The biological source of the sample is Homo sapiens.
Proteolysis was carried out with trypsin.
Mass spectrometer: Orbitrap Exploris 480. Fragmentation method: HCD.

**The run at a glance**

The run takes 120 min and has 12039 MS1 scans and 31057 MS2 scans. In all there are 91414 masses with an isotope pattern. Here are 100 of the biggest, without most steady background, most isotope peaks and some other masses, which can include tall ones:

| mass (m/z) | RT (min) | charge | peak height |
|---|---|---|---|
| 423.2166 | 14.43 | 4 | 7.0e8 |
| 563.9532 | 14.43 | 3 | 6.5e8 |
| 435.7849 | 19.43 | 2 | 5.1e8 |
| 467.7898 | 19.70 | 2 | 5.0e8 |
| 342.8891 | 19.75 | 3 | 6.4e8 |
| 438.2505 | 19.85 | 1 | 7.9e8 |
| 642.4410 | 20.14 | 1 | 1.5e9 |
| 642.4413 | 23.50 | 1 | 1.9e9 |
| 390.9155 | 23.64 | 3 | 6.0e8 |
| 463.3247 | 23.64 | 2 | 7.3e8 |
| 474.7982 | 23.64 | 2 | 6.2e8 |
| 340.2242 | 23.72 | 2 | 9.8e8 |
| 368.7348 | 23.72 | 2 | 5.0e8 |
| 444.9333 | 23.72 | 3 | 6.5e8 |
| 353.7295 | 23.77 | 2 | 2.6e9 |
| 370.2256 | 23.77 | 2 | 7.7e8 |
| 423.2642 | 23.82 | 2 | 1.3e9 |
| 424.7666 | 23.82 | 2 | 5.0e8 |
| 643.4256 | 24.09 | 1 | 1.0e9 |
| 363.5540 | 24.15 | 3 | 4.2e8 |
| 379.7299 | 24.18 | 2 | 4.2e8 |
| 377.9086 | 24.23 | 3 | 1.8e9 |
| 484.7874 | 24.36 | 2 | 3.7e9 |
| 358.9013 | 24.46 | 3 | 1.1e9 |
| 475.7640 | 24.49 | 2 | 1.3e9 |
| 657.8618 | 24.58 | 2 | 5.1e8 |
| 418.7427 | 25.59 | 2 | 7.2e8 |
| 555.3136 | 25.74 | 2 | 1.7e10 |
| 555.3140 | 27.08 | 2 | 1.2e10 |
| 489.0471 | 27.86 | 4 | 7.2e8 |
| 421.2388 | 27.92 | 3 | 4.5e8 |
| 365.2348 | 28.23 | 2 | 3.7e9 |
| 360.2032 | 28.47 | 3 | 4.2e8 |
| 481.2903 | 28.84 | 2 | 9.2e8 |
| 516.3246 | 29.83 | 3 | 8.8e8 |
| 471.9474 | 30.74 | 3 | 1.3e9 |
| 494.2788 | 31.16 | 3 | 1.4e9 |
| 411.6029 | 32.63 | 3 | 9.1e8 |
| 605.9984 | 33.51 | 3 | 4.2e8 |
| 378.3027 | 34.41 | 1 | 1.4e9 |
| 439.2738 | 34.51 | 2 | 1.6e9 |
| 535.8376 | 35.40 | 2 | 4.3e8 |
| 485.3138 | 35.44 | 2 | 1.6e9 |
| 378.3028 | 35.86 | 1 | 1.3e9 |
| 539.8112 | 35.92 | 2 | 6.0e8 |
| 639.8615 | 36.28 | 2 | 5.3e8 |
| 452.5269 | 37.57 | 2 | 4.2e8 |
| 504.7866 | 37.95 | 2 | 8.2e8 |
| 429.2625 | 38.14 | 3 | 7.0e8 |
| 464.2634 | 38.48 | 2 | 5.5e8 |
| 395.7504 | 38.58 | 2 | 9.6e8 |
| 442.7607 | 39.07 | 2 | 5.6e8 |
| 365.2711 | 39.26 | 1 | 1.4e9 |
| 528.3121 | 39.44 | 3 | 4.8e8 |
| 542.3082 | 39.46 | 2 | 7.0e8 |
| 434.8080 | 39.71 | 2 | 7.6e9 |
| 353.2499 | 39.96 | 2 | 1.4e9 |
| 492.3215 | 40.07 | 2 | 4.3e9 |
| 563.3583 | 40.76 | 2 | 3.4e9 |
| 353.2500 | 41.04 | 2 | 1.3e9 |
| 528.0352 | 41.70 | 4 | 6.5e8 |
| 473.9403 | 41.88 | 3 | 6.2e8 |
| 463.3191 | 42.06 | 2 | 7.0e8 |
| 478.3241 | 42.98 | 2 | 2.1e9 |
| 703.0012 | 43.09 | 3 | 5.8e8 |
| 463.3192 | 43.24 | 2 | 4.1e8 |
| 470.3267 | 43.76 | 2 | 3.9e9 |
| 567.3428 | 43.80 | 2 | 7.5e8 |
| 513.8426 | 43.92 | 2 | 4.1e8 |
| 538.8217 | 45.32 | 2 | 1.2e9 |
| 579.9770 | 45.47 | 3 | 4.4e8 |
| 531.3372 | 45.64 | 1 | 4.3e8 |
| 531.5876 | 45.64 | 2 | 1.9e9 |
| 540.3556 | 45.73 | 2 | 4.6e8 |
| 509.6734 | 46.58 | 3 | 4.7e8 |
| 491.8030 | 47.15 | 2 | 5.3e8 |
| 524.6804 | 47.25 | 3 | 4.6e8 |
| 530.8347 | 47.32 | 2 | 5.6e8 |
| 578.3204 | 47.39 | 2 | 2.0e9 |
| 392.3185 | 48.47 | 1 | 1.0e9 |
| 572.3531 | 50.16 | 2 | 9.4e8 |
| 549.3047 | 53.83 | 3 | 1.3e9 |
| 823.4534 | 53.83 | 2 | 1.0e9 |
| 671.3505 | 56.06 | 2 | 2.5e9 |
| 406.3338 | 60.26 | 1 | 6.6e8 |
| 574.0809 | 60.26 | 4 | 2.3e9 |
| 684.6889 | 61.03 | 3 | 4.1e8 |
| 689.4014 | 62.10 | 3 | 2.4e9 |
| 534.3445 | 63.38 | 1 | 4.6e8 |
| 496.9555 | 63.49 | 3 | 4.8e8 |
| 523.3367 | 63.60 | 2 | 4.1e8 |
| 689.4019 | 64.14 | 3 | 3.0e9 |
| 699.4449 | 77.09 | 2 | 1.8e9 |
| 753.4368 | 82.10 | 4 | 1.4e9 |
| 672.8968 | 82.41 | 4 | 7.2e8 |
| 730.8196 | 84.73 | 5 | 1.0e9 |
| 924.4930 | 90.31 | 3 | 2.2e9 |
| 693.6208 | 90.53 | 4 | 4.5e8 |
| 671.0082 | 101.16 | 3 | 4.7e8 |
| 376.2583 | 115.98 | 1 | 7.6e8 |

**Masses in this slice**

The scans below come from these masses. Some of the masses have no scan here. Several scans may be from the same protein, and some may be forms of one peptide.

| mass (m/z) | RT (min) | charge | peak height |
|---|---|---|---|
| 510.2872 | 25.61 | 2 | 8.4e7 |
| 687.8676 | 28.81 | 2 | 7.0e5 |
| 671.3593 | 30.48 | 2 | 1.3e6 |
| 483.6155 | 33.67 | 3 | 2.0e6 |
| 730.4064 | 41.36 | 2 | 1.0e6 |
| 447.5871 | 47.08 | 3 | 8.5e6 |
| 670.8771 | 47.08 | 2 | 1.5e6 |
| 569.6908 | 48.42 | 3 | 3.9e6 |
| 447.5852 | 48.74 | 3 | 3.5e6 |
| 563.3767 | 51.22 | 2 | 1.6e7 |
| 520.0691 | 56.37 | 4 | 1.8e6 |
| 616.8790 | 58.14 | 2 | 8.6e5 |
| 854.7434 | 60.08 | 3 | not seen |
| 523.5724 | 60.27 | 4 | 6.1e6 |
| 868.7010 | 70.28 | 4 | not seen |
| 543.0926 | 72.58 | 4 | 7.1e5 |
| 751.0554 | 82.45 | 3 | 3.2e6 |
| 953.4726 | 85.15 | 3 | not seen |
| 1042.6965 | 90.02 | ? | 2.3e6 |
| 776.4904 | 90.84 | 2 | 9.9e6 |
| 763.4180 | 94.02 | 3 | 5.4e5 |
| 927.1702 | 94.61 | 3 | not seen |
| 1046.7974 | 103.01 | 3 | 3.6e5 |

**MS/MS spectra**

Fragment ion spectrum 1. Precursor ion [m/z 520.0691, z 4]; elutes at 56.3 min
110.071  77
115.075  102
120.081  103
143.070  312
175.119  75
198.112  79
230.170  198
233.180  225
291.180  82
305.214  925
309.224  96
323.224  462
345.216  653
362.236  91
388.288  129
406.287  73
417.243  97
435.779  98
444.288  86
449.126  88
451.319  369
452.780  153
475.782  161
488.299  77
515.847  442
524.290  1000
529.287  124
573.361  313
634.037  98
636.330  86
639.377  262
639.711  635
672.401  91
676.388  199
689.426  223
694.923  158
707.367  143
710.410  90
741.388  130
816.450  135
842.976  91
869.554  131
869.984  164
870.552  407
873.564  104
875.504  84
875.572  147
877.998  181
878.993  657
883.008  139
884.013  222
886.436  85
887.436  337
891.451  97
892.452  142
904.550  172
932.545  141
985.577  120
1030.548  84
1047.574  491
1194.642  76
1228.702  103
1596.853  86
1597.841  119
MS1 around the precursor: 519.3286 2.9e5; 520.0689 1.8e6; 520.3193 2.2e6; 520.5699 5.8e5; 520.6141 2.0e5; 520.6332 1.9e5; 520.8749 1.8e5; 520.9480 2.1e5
Peak identities: 120.081 [immonium F], 305.214 [cleaved tag], 345.216 [b3²⁺], 417.243 [b5²⁺], 451.319 [y1], 515.847 [y3²⁺], 524.290 [b7²⁺], 573.361 [y4²⁺], 672.401 [b3-NH3], 689.426 [b3], 694.923 [y7²⁺], 816.450 [b5-NH3], 904.550 [a6], 932.545 [b6], 1030.548 [b7-NH3], 1047.574 [b7], 1194.642 [b8]
Match: (tmtpro)-RLDGSVDFK(tmtpro)K(tmtpro) (99%)
Source protein: Fibrinogen gamma chain (FGG, P02679)

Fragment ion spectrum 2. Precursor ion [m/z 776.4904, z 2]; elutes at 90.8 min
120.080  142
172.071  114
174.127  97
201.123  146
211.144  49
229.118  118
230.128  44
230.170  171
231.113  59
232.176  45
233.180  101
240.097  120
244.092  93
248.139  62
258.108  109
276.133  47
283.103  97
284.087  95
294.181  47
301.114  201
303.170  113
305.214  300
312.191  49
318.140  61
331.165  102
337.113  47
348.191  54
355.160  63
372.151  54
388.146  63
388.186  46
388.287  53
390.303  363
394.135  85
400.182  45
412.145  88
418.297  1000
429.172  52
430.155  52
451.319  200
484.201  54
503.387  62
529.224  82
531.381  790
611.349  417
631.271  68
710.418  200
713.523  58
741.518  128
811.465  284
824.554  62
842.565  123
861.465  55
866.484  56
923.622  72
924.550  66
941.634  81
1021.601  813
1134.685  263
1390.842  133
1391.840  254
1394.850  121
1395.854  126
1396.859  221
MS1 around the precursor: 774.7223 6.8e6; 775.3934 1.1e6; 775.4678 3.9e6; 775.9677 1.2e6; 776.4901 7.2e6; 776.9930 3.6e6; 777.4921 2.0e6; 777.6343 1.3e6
Peak identities: 201.123 [int(TV)], 211.144 [int(LP)], 294.181 [int(PLT-H2O)], 305.214 [cleaved tag], 312.191 [int(PLT)], 390.303 [a1], 418.297 [b1], 451.319 [y1], 503.387 [a2], 531.381 [b2], 611.349 [y2], 710.418 [y3], 713.523 [a4], 741.518 [b4], 811.465 [y4], 824.554 [b5-H2O], 842.565 [b5], 923.622 [b6-H2O], 924.550 [y5], 941.634 [b6], 1021.601 [y6], 1134.685 [y7]
Match: (tmtpro)-ILPLTVC(cam)K(tmtpro) (99%)
Source protein: Complement component C7 (C7, P10643)

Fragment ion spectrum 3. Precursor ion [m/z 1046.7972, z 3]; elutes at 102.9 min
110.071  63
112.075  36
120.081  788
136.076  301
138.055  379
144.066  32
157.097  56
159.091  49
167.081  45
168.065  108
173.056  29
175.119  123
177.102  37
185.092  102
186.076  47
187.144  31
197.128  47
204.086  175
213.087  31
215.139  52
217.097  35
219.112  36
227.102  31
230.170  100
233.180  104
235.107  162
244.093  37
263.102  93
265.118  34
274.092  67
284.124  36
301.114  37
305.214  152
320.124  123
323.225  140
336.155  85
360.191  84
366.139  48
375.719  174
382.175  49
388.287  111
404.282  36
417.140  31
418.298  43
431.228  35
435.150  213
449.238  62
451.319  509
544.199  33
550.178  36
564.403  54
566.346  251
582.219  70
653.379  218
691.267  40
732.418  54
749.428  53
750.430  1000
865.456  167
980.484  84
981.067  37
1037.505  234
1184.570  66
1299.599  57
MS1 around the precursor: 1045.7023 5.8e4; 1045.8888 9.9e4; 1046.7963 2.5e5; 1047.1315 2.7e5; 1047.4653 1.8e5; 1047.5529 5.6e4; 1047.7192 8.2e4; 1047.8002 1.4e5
Peak identities: 120.081 [immonium F], 136.076 [immonium Y], 157.097 [int(PS-CO)], 167.081 [int(PS-H2O)], 173.056 [int(GD)], 185.092 [int(PS)], 187.144 [a2], 197.128 [b2-H2O], 213.087 [int(DP)], 215.139 [b2], 219.112 [int(FA)], 235.107 [int(YA)], 244.093 [int(GDA)], 263.102 [int(FD)], 265.118 [int(TY)], 301.114 [int(AGGD)], 305.214 [cleaved tag], 320.124 [int(FDG)], 336.155 [int(TYA)], 360.191 [b3-H2O], 375.719 [y4²⁺], 382.175 [int(AYF)], 431.228 [b4-H2O], 435.150 [int(DGFD)], 449.238 [b4], 451.319 [y1], 566.346 [y2], 653.379 [y3], 732.418 [y4-H2O], 750.430 [y4], 865.456 [y5], 980.484 [y6], 1037.505 [y7], 1184.570 [y8], 1299.599 [y9]
Match: LTYAYFAGGDAGDAFDGFDFGDDPSDK(tmtpro) (90%)
Source protein: Fibrinogen gamma chain (FGG, P02679)

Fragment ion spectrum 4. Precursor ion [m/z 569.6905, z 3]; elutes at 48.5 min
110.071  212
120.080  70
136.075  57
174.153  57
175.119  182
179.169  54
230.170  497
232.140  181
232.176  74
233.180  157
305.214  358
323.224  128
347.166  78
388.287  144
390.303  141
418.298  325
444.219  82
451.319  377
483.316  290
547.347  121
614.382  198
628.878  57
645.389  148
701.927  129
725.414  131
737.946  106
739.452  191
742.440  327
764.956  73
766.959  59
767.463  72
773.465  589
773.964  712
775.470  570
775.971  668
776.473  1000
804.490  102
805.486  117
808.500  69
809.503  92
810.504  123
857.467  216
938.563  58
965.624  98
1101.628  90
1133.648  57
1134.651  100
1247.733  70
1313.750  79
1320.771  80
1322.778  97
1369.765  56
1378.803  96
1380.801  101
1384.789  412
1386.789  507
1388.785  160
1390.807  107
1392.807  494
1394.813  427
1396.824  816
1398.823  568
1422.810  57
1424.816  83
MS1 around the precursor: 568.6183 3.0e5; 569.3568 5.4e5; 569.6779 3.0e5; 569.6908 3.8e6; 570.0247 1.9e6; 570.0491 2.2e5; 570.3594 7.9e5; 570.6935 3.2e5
Peak identities: 136.075 [immonium Y], 305.214 [cleaved tag], 390.303 [a1], 418.298 [b1], 451.319 [y1], 483.316 [b3²⁺], 628.878 [b6²⁺], 645.389 [y6²⁺], 725.414 [y4-NH3], 742.440 [y4], 857.467 [y5], 965.624 [b3]
Match: (tmtpro)-LK(tmtpro)DAYGK(tmtpro) (55%) or (tmtpro)-LK(tmtpro)DAGYK(tmtpro) (35%)
Source protein: E3 ubiquitin-protein ligase DZIP3 (DZIP3, Q86Y13), if the peptide is right

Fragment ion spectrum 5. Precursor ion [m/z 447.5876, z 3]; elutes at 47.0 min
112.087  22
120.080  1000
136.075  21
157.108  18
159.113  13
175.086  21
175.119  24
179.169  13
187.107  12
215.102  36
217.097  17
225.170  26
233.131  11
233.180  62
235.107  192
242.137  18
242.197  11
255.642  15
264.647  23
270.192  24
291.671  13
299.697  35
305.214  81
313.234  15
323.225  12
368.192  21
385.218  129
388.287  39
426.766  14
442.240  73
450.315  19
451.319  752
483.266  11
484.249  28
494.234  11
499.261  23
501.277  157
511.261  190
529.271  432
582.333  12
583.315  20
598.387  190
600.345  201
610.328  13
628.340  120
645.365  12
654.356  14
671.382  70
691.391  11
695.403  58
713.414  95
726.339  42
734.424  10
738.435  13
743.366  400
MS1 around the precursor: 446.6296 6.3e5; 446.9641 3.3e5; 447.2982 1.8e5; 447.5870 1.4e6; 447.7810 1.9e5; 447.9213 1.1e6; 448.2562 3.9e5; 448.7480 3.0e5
Peak identities: 112.087 [immonium R-NH3], 120.080 [immonium F], 159.113 [int(SV-CO)], 187.107 [int(SV)], 215.102 [int(VD)], 242.197 [a2], 270.192 [b2], 299.697 [y2²⁺], 305.214 [cleaved tag], 368.192 [b3-NH3], 385.218 [b3], 442.240 [b4], 451.319 [y1], 501.277 [a5], 511.261 [b5-H2O], 529.271 [b5], 598.387 [y2], 600.345 [a6], 610.328 [b6-H2O], 628.340 [b6], 695.403 [y3-H2O], 713.414 [y3], 726.339 [b7-NH3], 743.366 [b7]
Match: RLDGSVDFK(tmtpro) (99%)
Source protein: Fibrinogen gamma chain (FGG, P02679)

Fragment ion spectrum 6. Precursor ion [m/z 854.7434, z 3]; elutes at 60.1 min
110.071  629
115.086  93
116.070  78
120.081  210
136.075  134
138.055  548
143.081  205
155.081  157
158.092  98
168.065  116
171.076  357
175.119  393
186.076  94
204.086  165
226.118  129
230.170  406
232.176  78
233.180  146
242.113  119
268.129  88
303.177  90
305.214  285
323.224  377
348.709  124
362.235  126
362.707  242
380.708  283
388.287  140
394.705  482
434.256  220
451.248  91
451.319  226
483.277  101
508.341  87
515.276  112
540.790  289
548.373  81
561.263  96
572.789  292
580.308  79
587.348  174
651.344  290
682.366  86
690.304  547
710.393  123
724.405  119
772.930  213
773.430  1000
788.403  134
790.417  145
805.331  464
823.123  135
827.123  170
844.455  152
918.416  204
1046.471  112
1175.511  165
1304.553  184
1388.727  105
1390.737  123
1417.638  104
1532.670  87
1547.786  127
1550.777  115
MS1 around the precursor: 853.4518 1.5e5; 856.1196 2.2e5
Peak identities: no ion series assigned
Match: not identified

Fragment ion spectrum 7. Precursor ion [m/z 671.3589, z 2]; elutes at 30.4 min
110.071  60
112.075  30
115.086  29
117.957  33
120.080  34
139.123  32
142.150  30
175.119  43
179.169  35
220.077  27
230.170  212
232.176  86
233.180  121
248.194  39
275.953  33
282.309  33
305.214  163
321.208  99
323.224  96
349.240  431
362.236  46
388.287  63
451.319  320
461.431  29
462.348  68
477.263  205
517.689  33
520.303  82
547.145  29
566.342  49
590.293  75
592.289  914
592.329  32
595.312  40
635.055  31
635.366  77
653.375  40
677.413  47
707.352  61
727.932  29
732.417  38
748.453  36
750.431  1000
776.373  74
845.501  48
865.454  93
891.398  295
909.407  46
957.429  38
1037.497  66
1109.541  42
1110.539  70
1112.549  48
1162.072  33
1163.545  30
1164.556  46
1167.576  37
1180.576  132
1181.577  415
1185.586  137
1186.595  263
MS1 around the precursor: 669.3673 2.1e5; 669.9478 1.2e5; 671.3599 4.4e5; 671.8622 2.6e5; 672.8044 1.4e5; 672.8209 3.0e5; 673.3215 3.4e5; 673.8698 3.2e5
Compared with scan 3, the neutral mass is about 1796.67 Da lighter. The peaks in common include that scan's y1, y2, y3, y4 and y5.
Peak identities: 305.214 [cleaved tag], 362.236 [b1], 451.319 [y1], 477.263 [b2], 566.342 [y2], 592.289 [b3], 635.366 [y3-H2O], 653.375 [y3], 732.417 [y4-H2O], 750.431 [y4], 776.373 [b5], 865.454 [y5], 891.398 [b6]
Match: (tmtpro)-GDDPSDK(tmtpro) (99%)
Source protein: Fibrinogen gamma chain (FGG, P02679)

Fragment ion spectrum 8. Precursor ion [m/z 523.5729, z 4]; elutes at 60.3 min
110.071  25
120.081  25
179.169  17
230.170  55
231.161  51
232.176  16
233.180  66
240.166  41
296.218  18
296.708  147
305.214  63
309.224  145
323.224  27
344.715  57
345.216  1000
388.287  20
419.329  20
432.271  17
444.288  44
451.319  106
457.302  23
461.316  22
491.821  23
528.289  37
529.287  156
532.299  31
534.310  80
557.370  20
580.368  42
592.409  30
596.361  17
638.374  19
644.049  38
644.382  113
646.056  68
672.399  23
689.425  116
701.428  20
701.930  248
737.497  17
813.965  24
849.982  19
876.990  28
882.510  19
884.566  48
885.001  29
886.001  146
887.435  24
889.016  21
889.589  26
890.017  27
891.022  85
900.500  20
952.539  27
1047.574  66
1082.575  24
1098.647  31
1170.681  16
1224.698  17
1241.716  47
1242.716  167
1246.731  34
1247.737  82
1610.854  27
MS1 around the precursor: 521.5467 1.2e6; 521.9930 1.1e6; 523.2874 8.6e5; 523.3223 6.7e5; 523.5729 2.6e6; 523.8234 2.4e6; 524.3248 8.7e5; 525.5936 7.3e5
Peak identities: no ion series assigned
Match: no confident match

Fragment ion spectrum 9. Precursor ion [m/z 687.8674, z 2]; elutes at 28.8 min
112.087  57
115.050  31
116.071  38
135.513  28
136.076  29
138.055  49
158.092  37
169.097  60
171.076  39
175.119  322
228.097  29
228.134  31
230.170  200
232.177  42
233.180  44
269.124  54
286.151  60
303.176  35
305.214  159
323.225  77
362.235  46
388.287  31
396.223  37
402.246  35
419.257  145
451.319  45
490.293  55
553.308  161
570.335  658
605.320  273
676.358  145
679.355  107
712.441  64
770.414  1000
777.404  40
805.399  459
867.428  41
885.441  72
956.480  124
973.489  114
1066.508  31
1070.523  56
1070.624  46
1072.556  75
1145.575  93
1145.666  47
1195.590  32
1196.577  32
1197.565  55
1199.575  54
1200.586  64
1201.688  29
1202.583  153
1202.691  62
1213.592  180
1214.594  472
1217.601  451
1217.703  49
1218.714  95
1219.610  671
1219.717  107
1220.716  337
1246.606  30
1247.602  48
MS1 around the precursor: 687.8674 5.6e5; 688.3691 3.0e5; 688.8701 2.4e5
Peak identities: 112.087 [immonium R-NH3], 158.092 [y1-NH3], 169.097 [int(PA)], 175.119 [y1], 228.134 [int(VQ)], 286.151 [y2-NH3], 303.176 [y2], 305.214 [cleaved tag], 396.223 [int(PAVQ)], 402.246 [y3], 419.257 [b1], 490.293 [b2], 553.308 [y5-NH3], 570.335 [y5], 605.320 [b3], 676.358 [b4], 679.355 [precursor-NH3²⁺], 770.414 [y7], 777.404 [a5], 805.399 [b5], 867.428 [y8-H2O], 885.441 [y8], 956.480 [y9], 973.489 [b7], 1072.556 [b8]
Match: (tmtpro)-NAN(deam)AEPAVQR (99%)
Source protein: CD99 antigen (CD99, P14209)

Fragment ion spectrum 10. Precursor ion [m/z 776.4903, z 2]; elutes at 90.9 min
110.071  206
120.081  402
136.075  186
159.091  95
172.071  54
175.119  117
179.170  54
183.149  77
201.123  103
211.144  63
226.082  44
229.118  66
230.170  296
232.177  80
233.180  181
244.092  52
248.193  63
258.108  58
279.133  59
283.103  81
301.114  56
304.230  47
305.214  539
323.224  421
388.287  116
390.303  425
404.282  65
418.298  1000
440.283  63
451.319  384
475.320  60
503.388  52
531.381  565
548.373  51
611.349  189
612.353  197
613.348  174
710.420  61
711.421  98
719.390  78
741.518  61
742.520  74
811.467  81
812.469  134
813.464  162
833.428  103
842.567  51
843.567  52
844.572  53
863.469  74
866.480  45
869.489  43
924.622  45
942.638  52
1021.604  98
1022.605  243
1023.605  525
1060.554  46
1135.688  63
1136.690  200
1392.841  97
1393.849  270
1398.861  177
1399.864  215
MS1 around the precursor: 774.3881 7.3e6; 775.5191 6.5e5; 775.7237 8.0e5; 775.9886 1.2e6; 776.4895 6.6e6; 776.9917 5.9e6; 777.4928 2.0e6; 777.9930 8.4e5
The same precursor as scan 2 and at about the same time. The peaks in common include that scan's b2, b4, b5, y1, y2, y3, y4 and y6.
Peak identities: 305.214 [cleaved tag], 390.303 [a1], 418.298 [b1], 451.319 [y1], 503.388 [a2], 531.381 [b2], 611.349 [y2], 710.420 [y3], 741.518 [b4], 811.467 [y4], 842.567 [b5], 843.567 [b5 iso1], 844.572 [b5 iso2], 1021.604 [y6]
Match: (tmtpro)-ILPLTVC(cam)K(tmtpro) (99%)
Source protein: Complement component C7 (C7, P10643)

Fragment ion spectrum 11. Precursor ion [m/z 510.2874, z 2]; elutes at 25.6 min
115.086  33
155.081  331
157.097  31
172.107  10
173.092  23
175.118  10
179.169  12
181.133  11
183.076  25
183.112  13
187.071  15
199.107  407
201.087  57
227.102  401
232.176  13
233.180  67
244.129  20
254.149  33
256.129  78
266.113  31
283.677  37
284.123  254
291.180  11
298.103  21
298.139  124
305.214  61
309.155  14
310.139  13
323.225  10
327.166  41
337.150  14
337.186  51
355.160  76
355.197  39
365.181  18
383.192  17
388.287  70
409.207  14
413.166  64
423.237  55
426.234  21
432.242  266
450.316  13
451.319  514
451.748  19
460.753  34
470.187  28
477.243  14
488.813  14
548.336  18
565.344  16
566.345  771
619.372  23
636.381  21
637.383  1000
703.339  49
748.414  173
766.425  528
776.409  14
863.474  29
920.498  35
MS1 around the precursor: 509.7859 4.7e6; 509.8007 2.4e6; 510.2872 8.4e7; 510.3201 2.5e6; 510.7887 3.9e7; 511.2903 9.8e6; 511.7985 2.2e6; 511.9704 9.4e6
Peak identities: 155.081 [int(GP)], 157.097 [b2], 173.092 [int(EA-CO)], 183.076 [int(EA-H2O)], 187.071 [int(AD)], 199.107 [int(PE-CO)], 201.087 [int(EA)], 227.102 [int(PE)], 254.149 [b3], 266.113 [int(GPE-H2O)], 284.123 [int(GPE)], 298.139 [int(PEA)], 305.214 [cleaved tag], 355.160 [int(GPEA)], 355.197 [a4], 365.181 [b4-H2O], 383.192 [b4], 413.166 [int(PEAD)], 423.237 [y5-H2O²⁺], 432.242 [y5²⁺], 451.319 [y1], 451.748 [y6-H2O²⁺], 460.753 [y6²⁺], 548.336 [y2-H2O], 566.345 [y2], 619.372 [y3-H2O], 637.383 [y3], 748.414 [y4-H2O], 766.425 [y4], 863.474 [y5], 920.498 [y6]
Match: VGPEADK(tmtpro) (99%)
Source protein: Fibrinogen gamma chain (FGG, P02679)

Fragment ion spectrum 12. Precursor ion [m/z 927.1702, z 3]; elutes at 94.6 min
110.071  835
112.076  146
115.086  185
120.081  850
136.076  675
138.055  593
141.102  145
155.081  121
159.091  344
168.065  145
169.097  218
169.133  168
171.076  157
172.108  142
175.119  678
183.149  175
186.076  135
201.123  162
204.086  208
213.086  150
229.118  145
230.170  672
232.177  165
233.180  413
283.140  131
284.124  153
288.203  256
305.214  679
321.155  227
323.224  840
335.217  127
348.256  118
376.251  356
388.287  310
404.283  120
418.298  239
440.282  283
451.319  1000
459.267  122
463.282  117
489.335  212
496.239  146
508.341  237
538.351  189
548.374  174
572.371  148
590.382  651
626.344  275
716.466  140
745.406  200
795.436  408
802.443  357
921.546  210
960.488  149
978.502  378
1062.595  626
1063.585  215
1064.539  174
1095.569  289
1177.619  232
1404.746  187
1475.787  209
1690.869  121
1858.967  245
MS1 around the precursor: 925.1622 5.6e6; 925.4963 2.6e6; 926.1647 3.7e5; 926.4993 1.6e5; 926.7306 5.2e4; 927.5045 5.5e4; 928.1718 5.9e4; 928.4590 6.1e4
Peak identities: 110.071 [immonium H], 120.081 [immonium F], 175.119 [y1], 288.203 [y2], 305.214 [cleaved tag], 348.256 [a1], 376.251 [b1], 459.267 [y4], 489.335 [b2], 572.371 [b3-H2O], 590.382 [b3], 745.406 [b12²⁺], 802.443 [y7], 921.546 [b6], 1064.539 [y9], 1095.569 [y20²⁺], 1177.619 [y10], 1404.746 [y12], 1475.787 [y13], 1690.869 [y15], 1858.967 [y17]
Match: (tmtpro)-AITPPHPASQANIIFDITEGNLR (99%)
Source protein: Fibulin-1 (FBLN1, P23142)

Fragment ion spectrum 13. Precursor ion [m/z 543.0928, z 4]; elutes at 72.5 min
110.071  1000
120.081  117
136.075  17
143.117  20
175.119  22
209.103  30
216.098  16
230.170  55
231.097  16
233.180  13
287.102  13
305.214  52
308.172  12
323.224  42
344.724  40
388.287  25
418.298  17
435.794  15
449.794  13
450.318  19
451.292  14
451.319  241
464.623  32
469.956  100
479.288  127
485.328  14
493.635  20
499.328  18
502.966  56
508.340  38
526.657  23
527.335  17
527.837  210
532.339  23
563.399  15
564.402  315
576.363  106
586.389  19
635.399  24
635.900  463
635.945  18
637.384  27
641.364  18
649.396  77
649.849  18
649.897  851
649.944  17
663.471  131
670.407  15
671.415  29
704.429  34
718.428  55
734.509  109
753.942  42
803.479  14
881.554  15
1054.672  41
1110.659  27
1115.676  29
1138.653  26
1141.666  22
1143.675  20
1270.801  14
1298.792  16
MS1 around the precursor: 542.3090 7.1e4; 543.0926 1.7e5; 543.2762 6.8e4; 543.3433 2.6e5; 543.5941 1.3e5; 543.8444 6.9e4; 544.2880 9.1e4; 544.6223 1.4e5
Peak identities: 110.071 [immonium H], 120.081 [immonium F], 209.103 [int(HA)], 305.214 [cleaved tag], 308.172 [int(HAV)], 344.724 [b3²⁺], 449.794 [b5²⁺], 451.319 [y1], 479.288 [b10³⁺], 499.328 [b6²⁺], 502.966 [b11³⁺], 527.837 [b7²⁺], 532.339 [b2], 564.402 [y2], 576.363 [b8²⁺], 649.897 [b9²⁺], 663.471 [y3], 671.415 [b3-NH3], 718.428 [b10²⁺], 734.509 [y4], 753.942 [b11²⁺], 803.479 [b12²⁺], 881.554 [b5-NH3], 1054.672 [b7], 1270.801 [a9], 1298.792 [b9]
Match: (tmtpro)-QVRPIVGPFHAVLK(tmtpro) (99%)
Source protein: Fibulin-1 (FBLN1, P23142)

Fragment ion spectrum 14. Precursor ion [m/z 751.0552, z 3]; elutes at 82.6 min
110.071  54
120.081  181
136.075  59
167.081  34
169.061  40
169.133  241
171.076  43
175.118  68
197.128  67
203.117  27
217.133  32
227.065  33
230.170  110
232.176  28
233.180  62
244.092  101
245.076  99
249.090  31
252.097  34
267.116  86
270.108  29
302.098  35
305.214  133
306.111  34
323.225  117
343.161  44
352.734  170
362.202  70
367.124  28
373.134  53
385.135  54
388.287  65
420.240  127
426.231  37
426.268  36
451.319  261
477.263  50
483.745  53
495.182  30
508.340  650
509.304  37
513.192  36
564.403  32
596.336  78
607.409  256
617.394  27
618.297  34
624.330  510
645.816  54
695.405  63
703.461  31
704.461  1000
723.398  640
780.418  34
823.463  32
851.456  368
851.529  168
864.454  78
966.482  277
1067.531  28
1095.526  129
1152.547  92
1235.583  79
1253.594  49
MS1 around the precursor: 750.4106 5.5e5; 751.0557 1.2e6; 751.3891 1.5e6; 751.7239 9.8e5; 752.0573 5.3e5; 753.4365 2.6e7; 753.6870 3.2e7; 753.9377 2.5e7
Peak identities: 120.081 [immonium F], 169.133 [int(PV-CO)], 197.128 [int(PV)], 227.065 [int(DE-H2O)], 244.092 [int(QD)], 245.076 [int(DE)], 249.090 [int(TM(ox))], 302.098 [int(DEG)], 305.214 [cleaved tag], 306.111 [int(GTM(ox))], 343.161 [int(VQD)], 352.734 [y4²⁺], 373.134 [int(QDE)], 420.240 [b1], 426.268 [y5²⁺], 451.319 [y1], 477.263 [b2], 508.340 [y2], 596.336 [a3], 607.409 [y3], 624.330 [b3], 695.405 [a4], 704.461 [y4], 723.398 [b4], 823.463 [a5], 851.456 [b5], 851.529 [y5], 966.482 [b6], 1067.531 [a7], 1095.526 [b7], 1152.547 [b8], 1235.583 [b9-H2O], 1253.594 [b9]
Match: (tmtpro)-DGFVQDEGTM(ox)FPVGK(tmtpro) (99%)
Source protein: Complement component C7 (C7, P10643)

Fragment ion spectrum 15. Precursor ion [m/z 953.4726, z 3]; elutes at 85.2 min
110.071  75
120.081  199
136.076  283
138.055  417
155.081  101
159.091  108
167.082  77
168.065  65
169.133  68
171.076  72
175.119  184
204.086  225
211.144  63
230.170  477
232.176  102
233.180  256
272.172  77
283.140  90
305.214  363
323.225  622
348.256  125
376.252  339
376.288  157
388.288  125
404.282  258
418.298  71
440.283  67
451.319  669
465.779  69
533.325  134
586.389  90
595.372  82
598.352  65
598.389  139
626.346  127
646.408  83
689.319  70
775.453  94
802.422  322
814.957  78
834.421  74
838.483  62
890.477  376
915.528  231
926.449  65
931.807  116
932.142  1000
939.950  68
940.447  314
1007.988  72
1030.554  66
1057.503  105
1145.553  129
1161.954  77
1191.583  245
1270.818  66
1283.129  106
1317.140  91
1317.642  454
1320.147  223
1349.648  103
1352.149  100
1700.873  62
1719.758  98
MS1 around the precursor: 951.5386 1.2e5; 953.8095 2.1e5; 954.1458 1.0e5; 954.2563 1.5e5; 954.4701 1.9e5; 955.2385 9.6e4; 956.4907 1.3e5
Peak identities: 120.081 [immonium F], 136.076 [immonium Y], 159.091 [immonium W], 305.214 [cleaved tag], 376.288 [a1], 404.282 [b1], 451.319 [y1], 533.325 [b2], 598.389 [y2], 646.408 [b3], 775.453 [b4], 802.422 [y12-CH4SO²⁺], 834.421 [y12²⁺], 890.477 [b5], 915.528 [y5-CH4SO], 932.142 [precursor-CH4SO³⁺], 940.447 [b14²⁺], 1030.554 [y6-CH4SO], 1057.503 [b16²⁺], 1191.583 [b7]
Match: (tmtpro)-VELEDWN(deam)GRTSTADYAM(ox)FK(tmtpro) (98%)
Source protein: Fibrinogen gamma chain (FGG, P02679)

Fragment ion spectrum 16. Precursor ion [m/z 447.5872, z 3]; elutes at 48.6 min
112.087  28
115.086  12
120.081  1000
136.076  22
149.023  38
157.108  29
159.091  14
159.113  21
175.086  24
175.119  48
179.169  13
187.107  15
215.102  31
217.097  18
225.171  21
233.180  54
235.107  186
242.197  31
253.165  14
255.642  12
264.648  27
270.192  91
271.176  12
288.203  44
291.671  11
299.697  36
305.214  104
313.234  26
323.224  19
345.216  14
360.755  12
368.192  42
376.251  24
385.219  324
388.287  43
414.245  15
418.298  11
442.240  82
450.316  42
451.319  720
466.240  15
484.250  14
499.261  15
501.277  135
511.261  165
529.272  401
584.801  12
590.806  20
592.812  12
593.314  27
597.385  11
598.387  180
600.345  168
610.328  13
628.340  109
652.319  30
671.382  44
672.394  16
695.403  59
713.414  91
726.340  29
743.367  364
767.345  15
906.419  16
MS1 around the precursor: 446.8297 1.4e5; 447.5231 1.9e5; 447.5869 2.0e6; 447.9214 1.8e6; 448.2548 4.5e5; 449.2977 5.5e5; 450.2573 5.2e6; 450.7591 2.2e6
The same precursor as scan 5, but 2 min later. Recurring here: scan 5's b4, b5, b6, b7, y1, y2, y2²⁺ and y3.
Peak identities: 112.087 [immonium R-NH3], 120.081 [immonium F], 159.113 [int(SV-CO)], 187.107 [int(SV)], 215.102 [int(VD)], 242.197 [a2], 253.165 [b2-NH3], 270.192 [b2], 299.697 [y2²⁺], 305.214 [cleaved tag], 368.192 [b3-NH3], 385.219 [b3], 414.245 [a4], 442.240 [b4], 451.319 [y1], 501.277 [a5], 511.261 [b5-H2O], 529.272 [b5], 598.387 [y2], 600.345 [a6], 610.328 [b6-H2O], 628.340 [b6], 695.403 [y3-H2O], 713.414 [y3], 726.340 [b7-NH3], 743.367 [b7]
Match: RLDGSVDFK(tmtpro) (99%)
Source protein: Fibrinogen gamma chain (FGG, P02679)

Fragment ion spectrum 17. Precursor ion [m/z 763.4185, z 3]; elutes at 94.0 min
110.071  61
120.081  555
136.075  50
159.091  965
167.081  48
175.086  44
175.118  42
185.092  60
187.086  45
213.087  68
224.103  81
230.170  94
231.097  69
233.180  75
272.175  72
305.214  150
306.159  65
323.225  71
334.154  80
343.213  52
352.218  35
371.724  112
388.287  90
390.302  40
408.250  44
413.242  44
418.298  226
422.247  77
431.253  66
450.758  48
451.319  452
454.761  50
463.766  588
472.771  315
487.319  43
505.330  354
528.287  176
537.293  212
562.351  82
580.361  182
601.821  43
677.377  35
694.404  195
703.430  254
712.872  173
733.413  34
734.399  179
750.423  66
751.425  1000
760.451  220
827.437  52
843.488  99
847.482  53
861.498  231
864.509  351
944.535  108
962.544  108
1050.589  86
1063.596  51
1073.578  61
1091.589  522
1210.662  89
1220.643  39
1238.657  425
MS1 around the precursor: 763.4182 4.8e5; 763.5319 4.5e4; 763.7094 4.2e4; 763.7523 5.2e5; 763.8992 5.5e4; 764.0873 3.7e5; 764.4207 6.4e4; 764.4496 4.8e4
Peak identities: 120.081 [immonium F], 159.091 [immonium W], 167.081 [int(SP-H2O)], 185.092 [int(SP)], 213.087 [int(TE-H2O)], 231.097 [int(TE)], 305.214 [cleaved tag], 306.159 [int(FW-CO)], 334.154 [int(FW)], 390.302 [a1], 418.298 [b1], 451.319 [y1], 487.319 [b2-H2O], 505.330 [b2], 562.351 [y2-H2O], 580.361 [y2], 677.377 [y3-NH3], 694.404 [y3], 703.430 [b4], 733.413 [y4-H2O], 734.399 [y4-NH3], 751.425 [y4], 760.451 [b5], 843.488 [b6-H2O], 847.482 [y5-NH3], 861.498 [b6], 864.509 [y5], 944.535 [b7-H2O], 962.544 [b7], 1050.589 [y6], 1063.596 [a8], 1073.578 [b8-H2O], 1091.589 [b8], 1210.662 [a9], 1220.643 [b9-H2O], 1238.657 [b9]
Match: (tmtpro)-LSPTGTTEFWLGNEK(tmtpro) (99%)
Source protein: Fibrinogen gamma chain (FGG, P02679)

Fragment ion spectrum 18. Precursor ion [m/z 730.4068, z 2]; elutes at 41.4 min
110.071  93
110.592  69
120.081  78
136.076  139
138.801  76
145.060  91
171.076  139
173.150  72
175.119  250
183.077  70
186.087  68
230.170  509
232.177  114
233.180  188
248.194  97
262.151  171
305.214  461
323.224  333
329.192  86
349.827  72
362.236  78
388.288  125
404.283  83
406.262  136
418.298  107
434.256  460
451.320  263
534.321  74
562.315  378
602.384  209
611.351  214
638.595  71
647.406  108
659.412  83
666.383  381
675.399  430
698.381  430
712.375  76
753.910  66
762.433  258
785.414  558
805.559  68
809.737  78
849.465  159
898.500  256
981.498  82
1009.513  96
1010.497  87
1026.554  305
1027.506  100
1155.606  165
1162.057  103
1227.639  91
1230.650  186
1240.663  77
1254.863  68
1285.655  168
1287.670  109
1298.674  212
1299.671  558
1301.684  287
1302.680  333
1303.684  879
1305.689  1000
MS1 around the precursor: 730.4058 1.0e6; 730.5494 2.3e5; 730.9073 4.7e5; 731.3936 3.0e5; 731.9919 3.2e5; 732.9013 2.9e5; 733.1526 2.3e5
Peak identities: 305.214 [cleaved tag], 406.262 [a1], 434.256 [b1], 451.320 [y1], 534.321 [a2], 562.315 [b2], 611.351 [y2], 647.406 [a3], 675.399 [b3], 698.381 [y3], 762.433 [b4], 785.414 [y4], 849.465 [b5], 898.500 [y5], 1026.554 [y6]
Match: (tmtpro)-EQLSSC(cam)K(tmtpro) (99%)
Source protein: Uncharacterized protein C11orf96 (C11orf96, Q7Z7L8)

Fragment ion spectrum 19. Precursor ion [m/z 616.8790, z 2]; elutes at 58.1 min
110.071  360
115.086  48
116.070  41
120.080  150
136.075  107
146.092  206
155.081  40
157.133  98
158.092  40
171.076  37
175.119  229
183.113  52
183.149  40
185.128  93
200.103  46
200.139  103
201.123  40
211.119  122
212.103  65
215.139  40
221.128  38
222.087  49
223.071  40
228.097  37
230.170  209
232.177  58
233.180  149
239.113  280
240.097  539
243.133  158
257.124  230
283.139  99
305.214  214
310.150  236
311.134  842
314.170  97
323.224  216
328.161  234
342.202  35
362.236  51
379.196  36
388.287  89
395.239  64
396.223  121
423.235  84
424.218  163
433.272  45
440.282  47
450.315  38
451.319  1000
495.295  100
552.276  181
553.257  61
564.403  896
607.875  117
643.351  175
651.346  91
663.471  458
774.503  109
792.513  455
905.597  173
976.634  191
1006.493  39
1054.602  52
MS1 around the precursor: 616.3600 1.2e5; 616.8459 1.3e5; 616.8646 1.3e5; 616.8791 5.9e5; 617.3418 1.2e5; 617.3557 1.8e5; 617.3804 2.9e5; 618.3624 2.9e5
Peak identities: 157.133 [int(AL-CO)], 185.128 [int(AL)], 200.103 [int(QA)], 215.139 [int(LE-CO)], 239.113 [b2-H2O], 240.097 [b2-NH3], 243.133 [int(LE)], 257.124 [b2], 305.214 [cleaved tag], 310.150 [b3-H2O], 311.134 [b3-NH3], 314.170 [int(ALE)], 328.161 [b3], 342.202 [int(LEV)], 423.235 [b4-H2O], 424.218 [b4-NH3], 451.319 [y1], 552.276 [b5-H2O], 553.257 [b5-NH3], 564.403 [y2], 607.875 [precursor-H2O²⁺], 651.346 [b6-H2O], 663.471 [y3], 774.503 [y4-H2O], 792.513 [y4], 905.597 [y5], 976.634 [y6]
Match: QQALEVIK(tmtpro) (99%)
Source protein: Ribosome maturation protein SBDS (SBDS, Q9Y3A5)

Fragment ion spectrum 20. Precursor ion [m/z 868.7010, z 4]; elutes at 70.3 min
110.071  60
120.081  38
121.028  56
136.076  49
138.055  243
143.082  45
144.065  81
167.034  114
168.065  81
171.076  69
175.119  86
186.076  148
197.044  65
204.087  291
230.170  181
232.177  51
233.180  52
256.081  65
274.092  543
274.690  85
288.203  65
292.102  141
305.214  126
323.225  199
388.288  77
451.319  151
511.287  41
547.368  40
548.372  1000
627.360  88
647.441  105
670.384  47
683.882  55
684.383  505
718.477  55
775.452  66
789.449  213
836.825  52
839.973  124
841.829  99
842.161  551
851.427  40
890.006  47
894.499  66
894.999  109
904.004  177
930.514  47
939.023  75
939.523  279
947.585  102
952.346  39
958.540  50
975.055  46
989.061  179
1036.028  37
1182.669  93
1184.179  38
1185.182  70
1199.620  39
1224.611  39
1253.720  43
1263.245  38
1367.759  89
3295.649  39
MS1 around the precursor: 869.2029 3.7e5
Peak identities: 138.055 [oxonium HexNAc fragment], 144.065 [oxonium HexNAc fragment], 168.065 [oxonium HexNAc-2H2O], 186.076 [oxonium HexNAc-H2O], 204.087 [oxonium HexNAc], 274.092 [oxonium NeuAc-H2O], 274.690 [y2²⁺], 292.102 [oxonium NeuAc], 305.214 [cleaved tag], 451.319 [y1], 511.287 [int(PLTQA)], 548.372 [y2], 627.360 [b5²⁺], 647.441 [y3], 684.383 [b6²⁺], 718.477 [y4], 789.449 [b8²⁺], 839.973 [b9²⁺], 842.161 [Y0³⁺], 894.999 [b10-H2O²⁺], 904.004 [b10²⁺], 930.514 [b11-H2O²⁺], 939.523 [b11²⁺], 947.585 [y6], 989.061 [b12²⁺], 1253.720 [b5], 1367.759 [b6]
Match: (tmtpro)-C(cam)VQK(tmtpro)ENPLT(O-HexNAc1Hex1NeuAc2)QAVPK(tmtpro) (90%)
Source protein: Complement component C7 (C7, P10643)

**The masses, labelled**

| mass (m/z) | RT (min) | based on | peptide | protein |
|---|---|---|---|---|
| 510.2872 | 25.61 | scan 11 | VGPEADK(tmtpro) | FGG |
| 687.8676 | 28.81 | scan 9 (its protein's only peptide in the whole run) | (tmtpro)-NAN(deam)AEPAVQR | CD99 (rests on one peptide) |
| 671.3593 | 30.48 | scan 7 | (tmtpro)-GDDPSDK(tmtpro) | FGG |
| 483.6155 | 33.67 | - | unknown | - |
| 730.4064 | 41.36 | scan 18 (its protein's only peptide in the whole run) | (tmtpro)-EQLSSC(cam)K(tmtpro) | C11orf96 (rests on one peptide) |
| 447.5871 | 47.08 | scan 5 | RLDGSVDFK(tmtpro) | FGG |
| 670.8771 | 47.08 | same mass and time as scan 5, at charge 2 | RLDGSVDFK(tmtpro) | FGG |
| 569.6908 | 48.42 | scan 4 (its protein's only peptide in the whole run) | (tmtpro)-LK(tmtpro)DAYGK(tmtpro) (uncertain) | DZIP3, if the peptide is right (rests on one peptide) |
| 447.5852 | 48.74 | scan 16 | RLDGSVDFK(tmtpro) | FGG |
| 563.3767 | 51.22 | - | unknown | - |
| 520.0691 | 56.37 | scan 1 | (tmtpro)-RLDGSVDFK(tmtpro)K(tmtpro) | FGG |
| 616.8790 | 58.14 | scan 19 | QQALEVIK(tmtpro) | SBDS |
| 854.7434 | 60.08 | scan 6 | unknown | - |
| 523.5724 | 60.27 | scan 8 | unknown | - |
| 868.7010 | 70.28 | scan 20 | (tmtpro)-C(cam)VQK(tmtpro)ENPLT(O-HexNAc1Hex1NeuAc2)QAVPK(tmtpro) | C7 |
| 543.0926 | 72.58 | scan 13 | (tmtpro)-QVRPIVGPFHAVLK(tmtpro) | FBLN1 |
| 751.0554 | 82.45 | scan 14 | (tmtpro)-DGFVQDEGTM(ox)FPVGK(tmtpro) | C7 |
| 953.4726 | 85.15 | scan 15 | (tmtpro)-VELEDWN(deam)GRTSTADYAM(ox)FK(tmtpro) | FGG |
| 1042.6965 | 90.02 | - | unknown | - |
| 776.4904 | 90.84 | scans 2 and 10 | (tmtpro)-ILPLTVC(cam)K(tmtpro) | C7 |
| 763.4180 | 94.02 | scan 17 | (tmtpro)-LSPTGTTEFWLGNEK(tmtpro) | FGG |
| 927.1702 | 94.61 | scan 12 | (tmtpro)-AITPPHPASQANIIFDITEGNLR | FBLN1 |
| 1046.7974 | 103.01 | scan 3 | LTYAYFAGGDAGDAFDGFDFGDDPSDK(tmtpro) | FGG |

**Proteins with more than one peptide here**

- Scans 1, 3, 5, 7, 11, 15, 16 and 17: 7 peptides of Fibrinogen gamma chain (FGG, P02679). These scans cover residues 223-232, 244-258, 274-299 and 302-328 of its 453 residues.
- Scans 2, 10, 14 and 20: 3 peptides of Complement component C7 (C7, P10643). These scans cover residues 579-593, 688-701 and 737-744 of its 843 residues.
- Scans 12 and 13: 2 peptides of Fibulin-1 (FBLN1, P23142). These scans cover residues 620-642 and 662-675 of its 703 residues.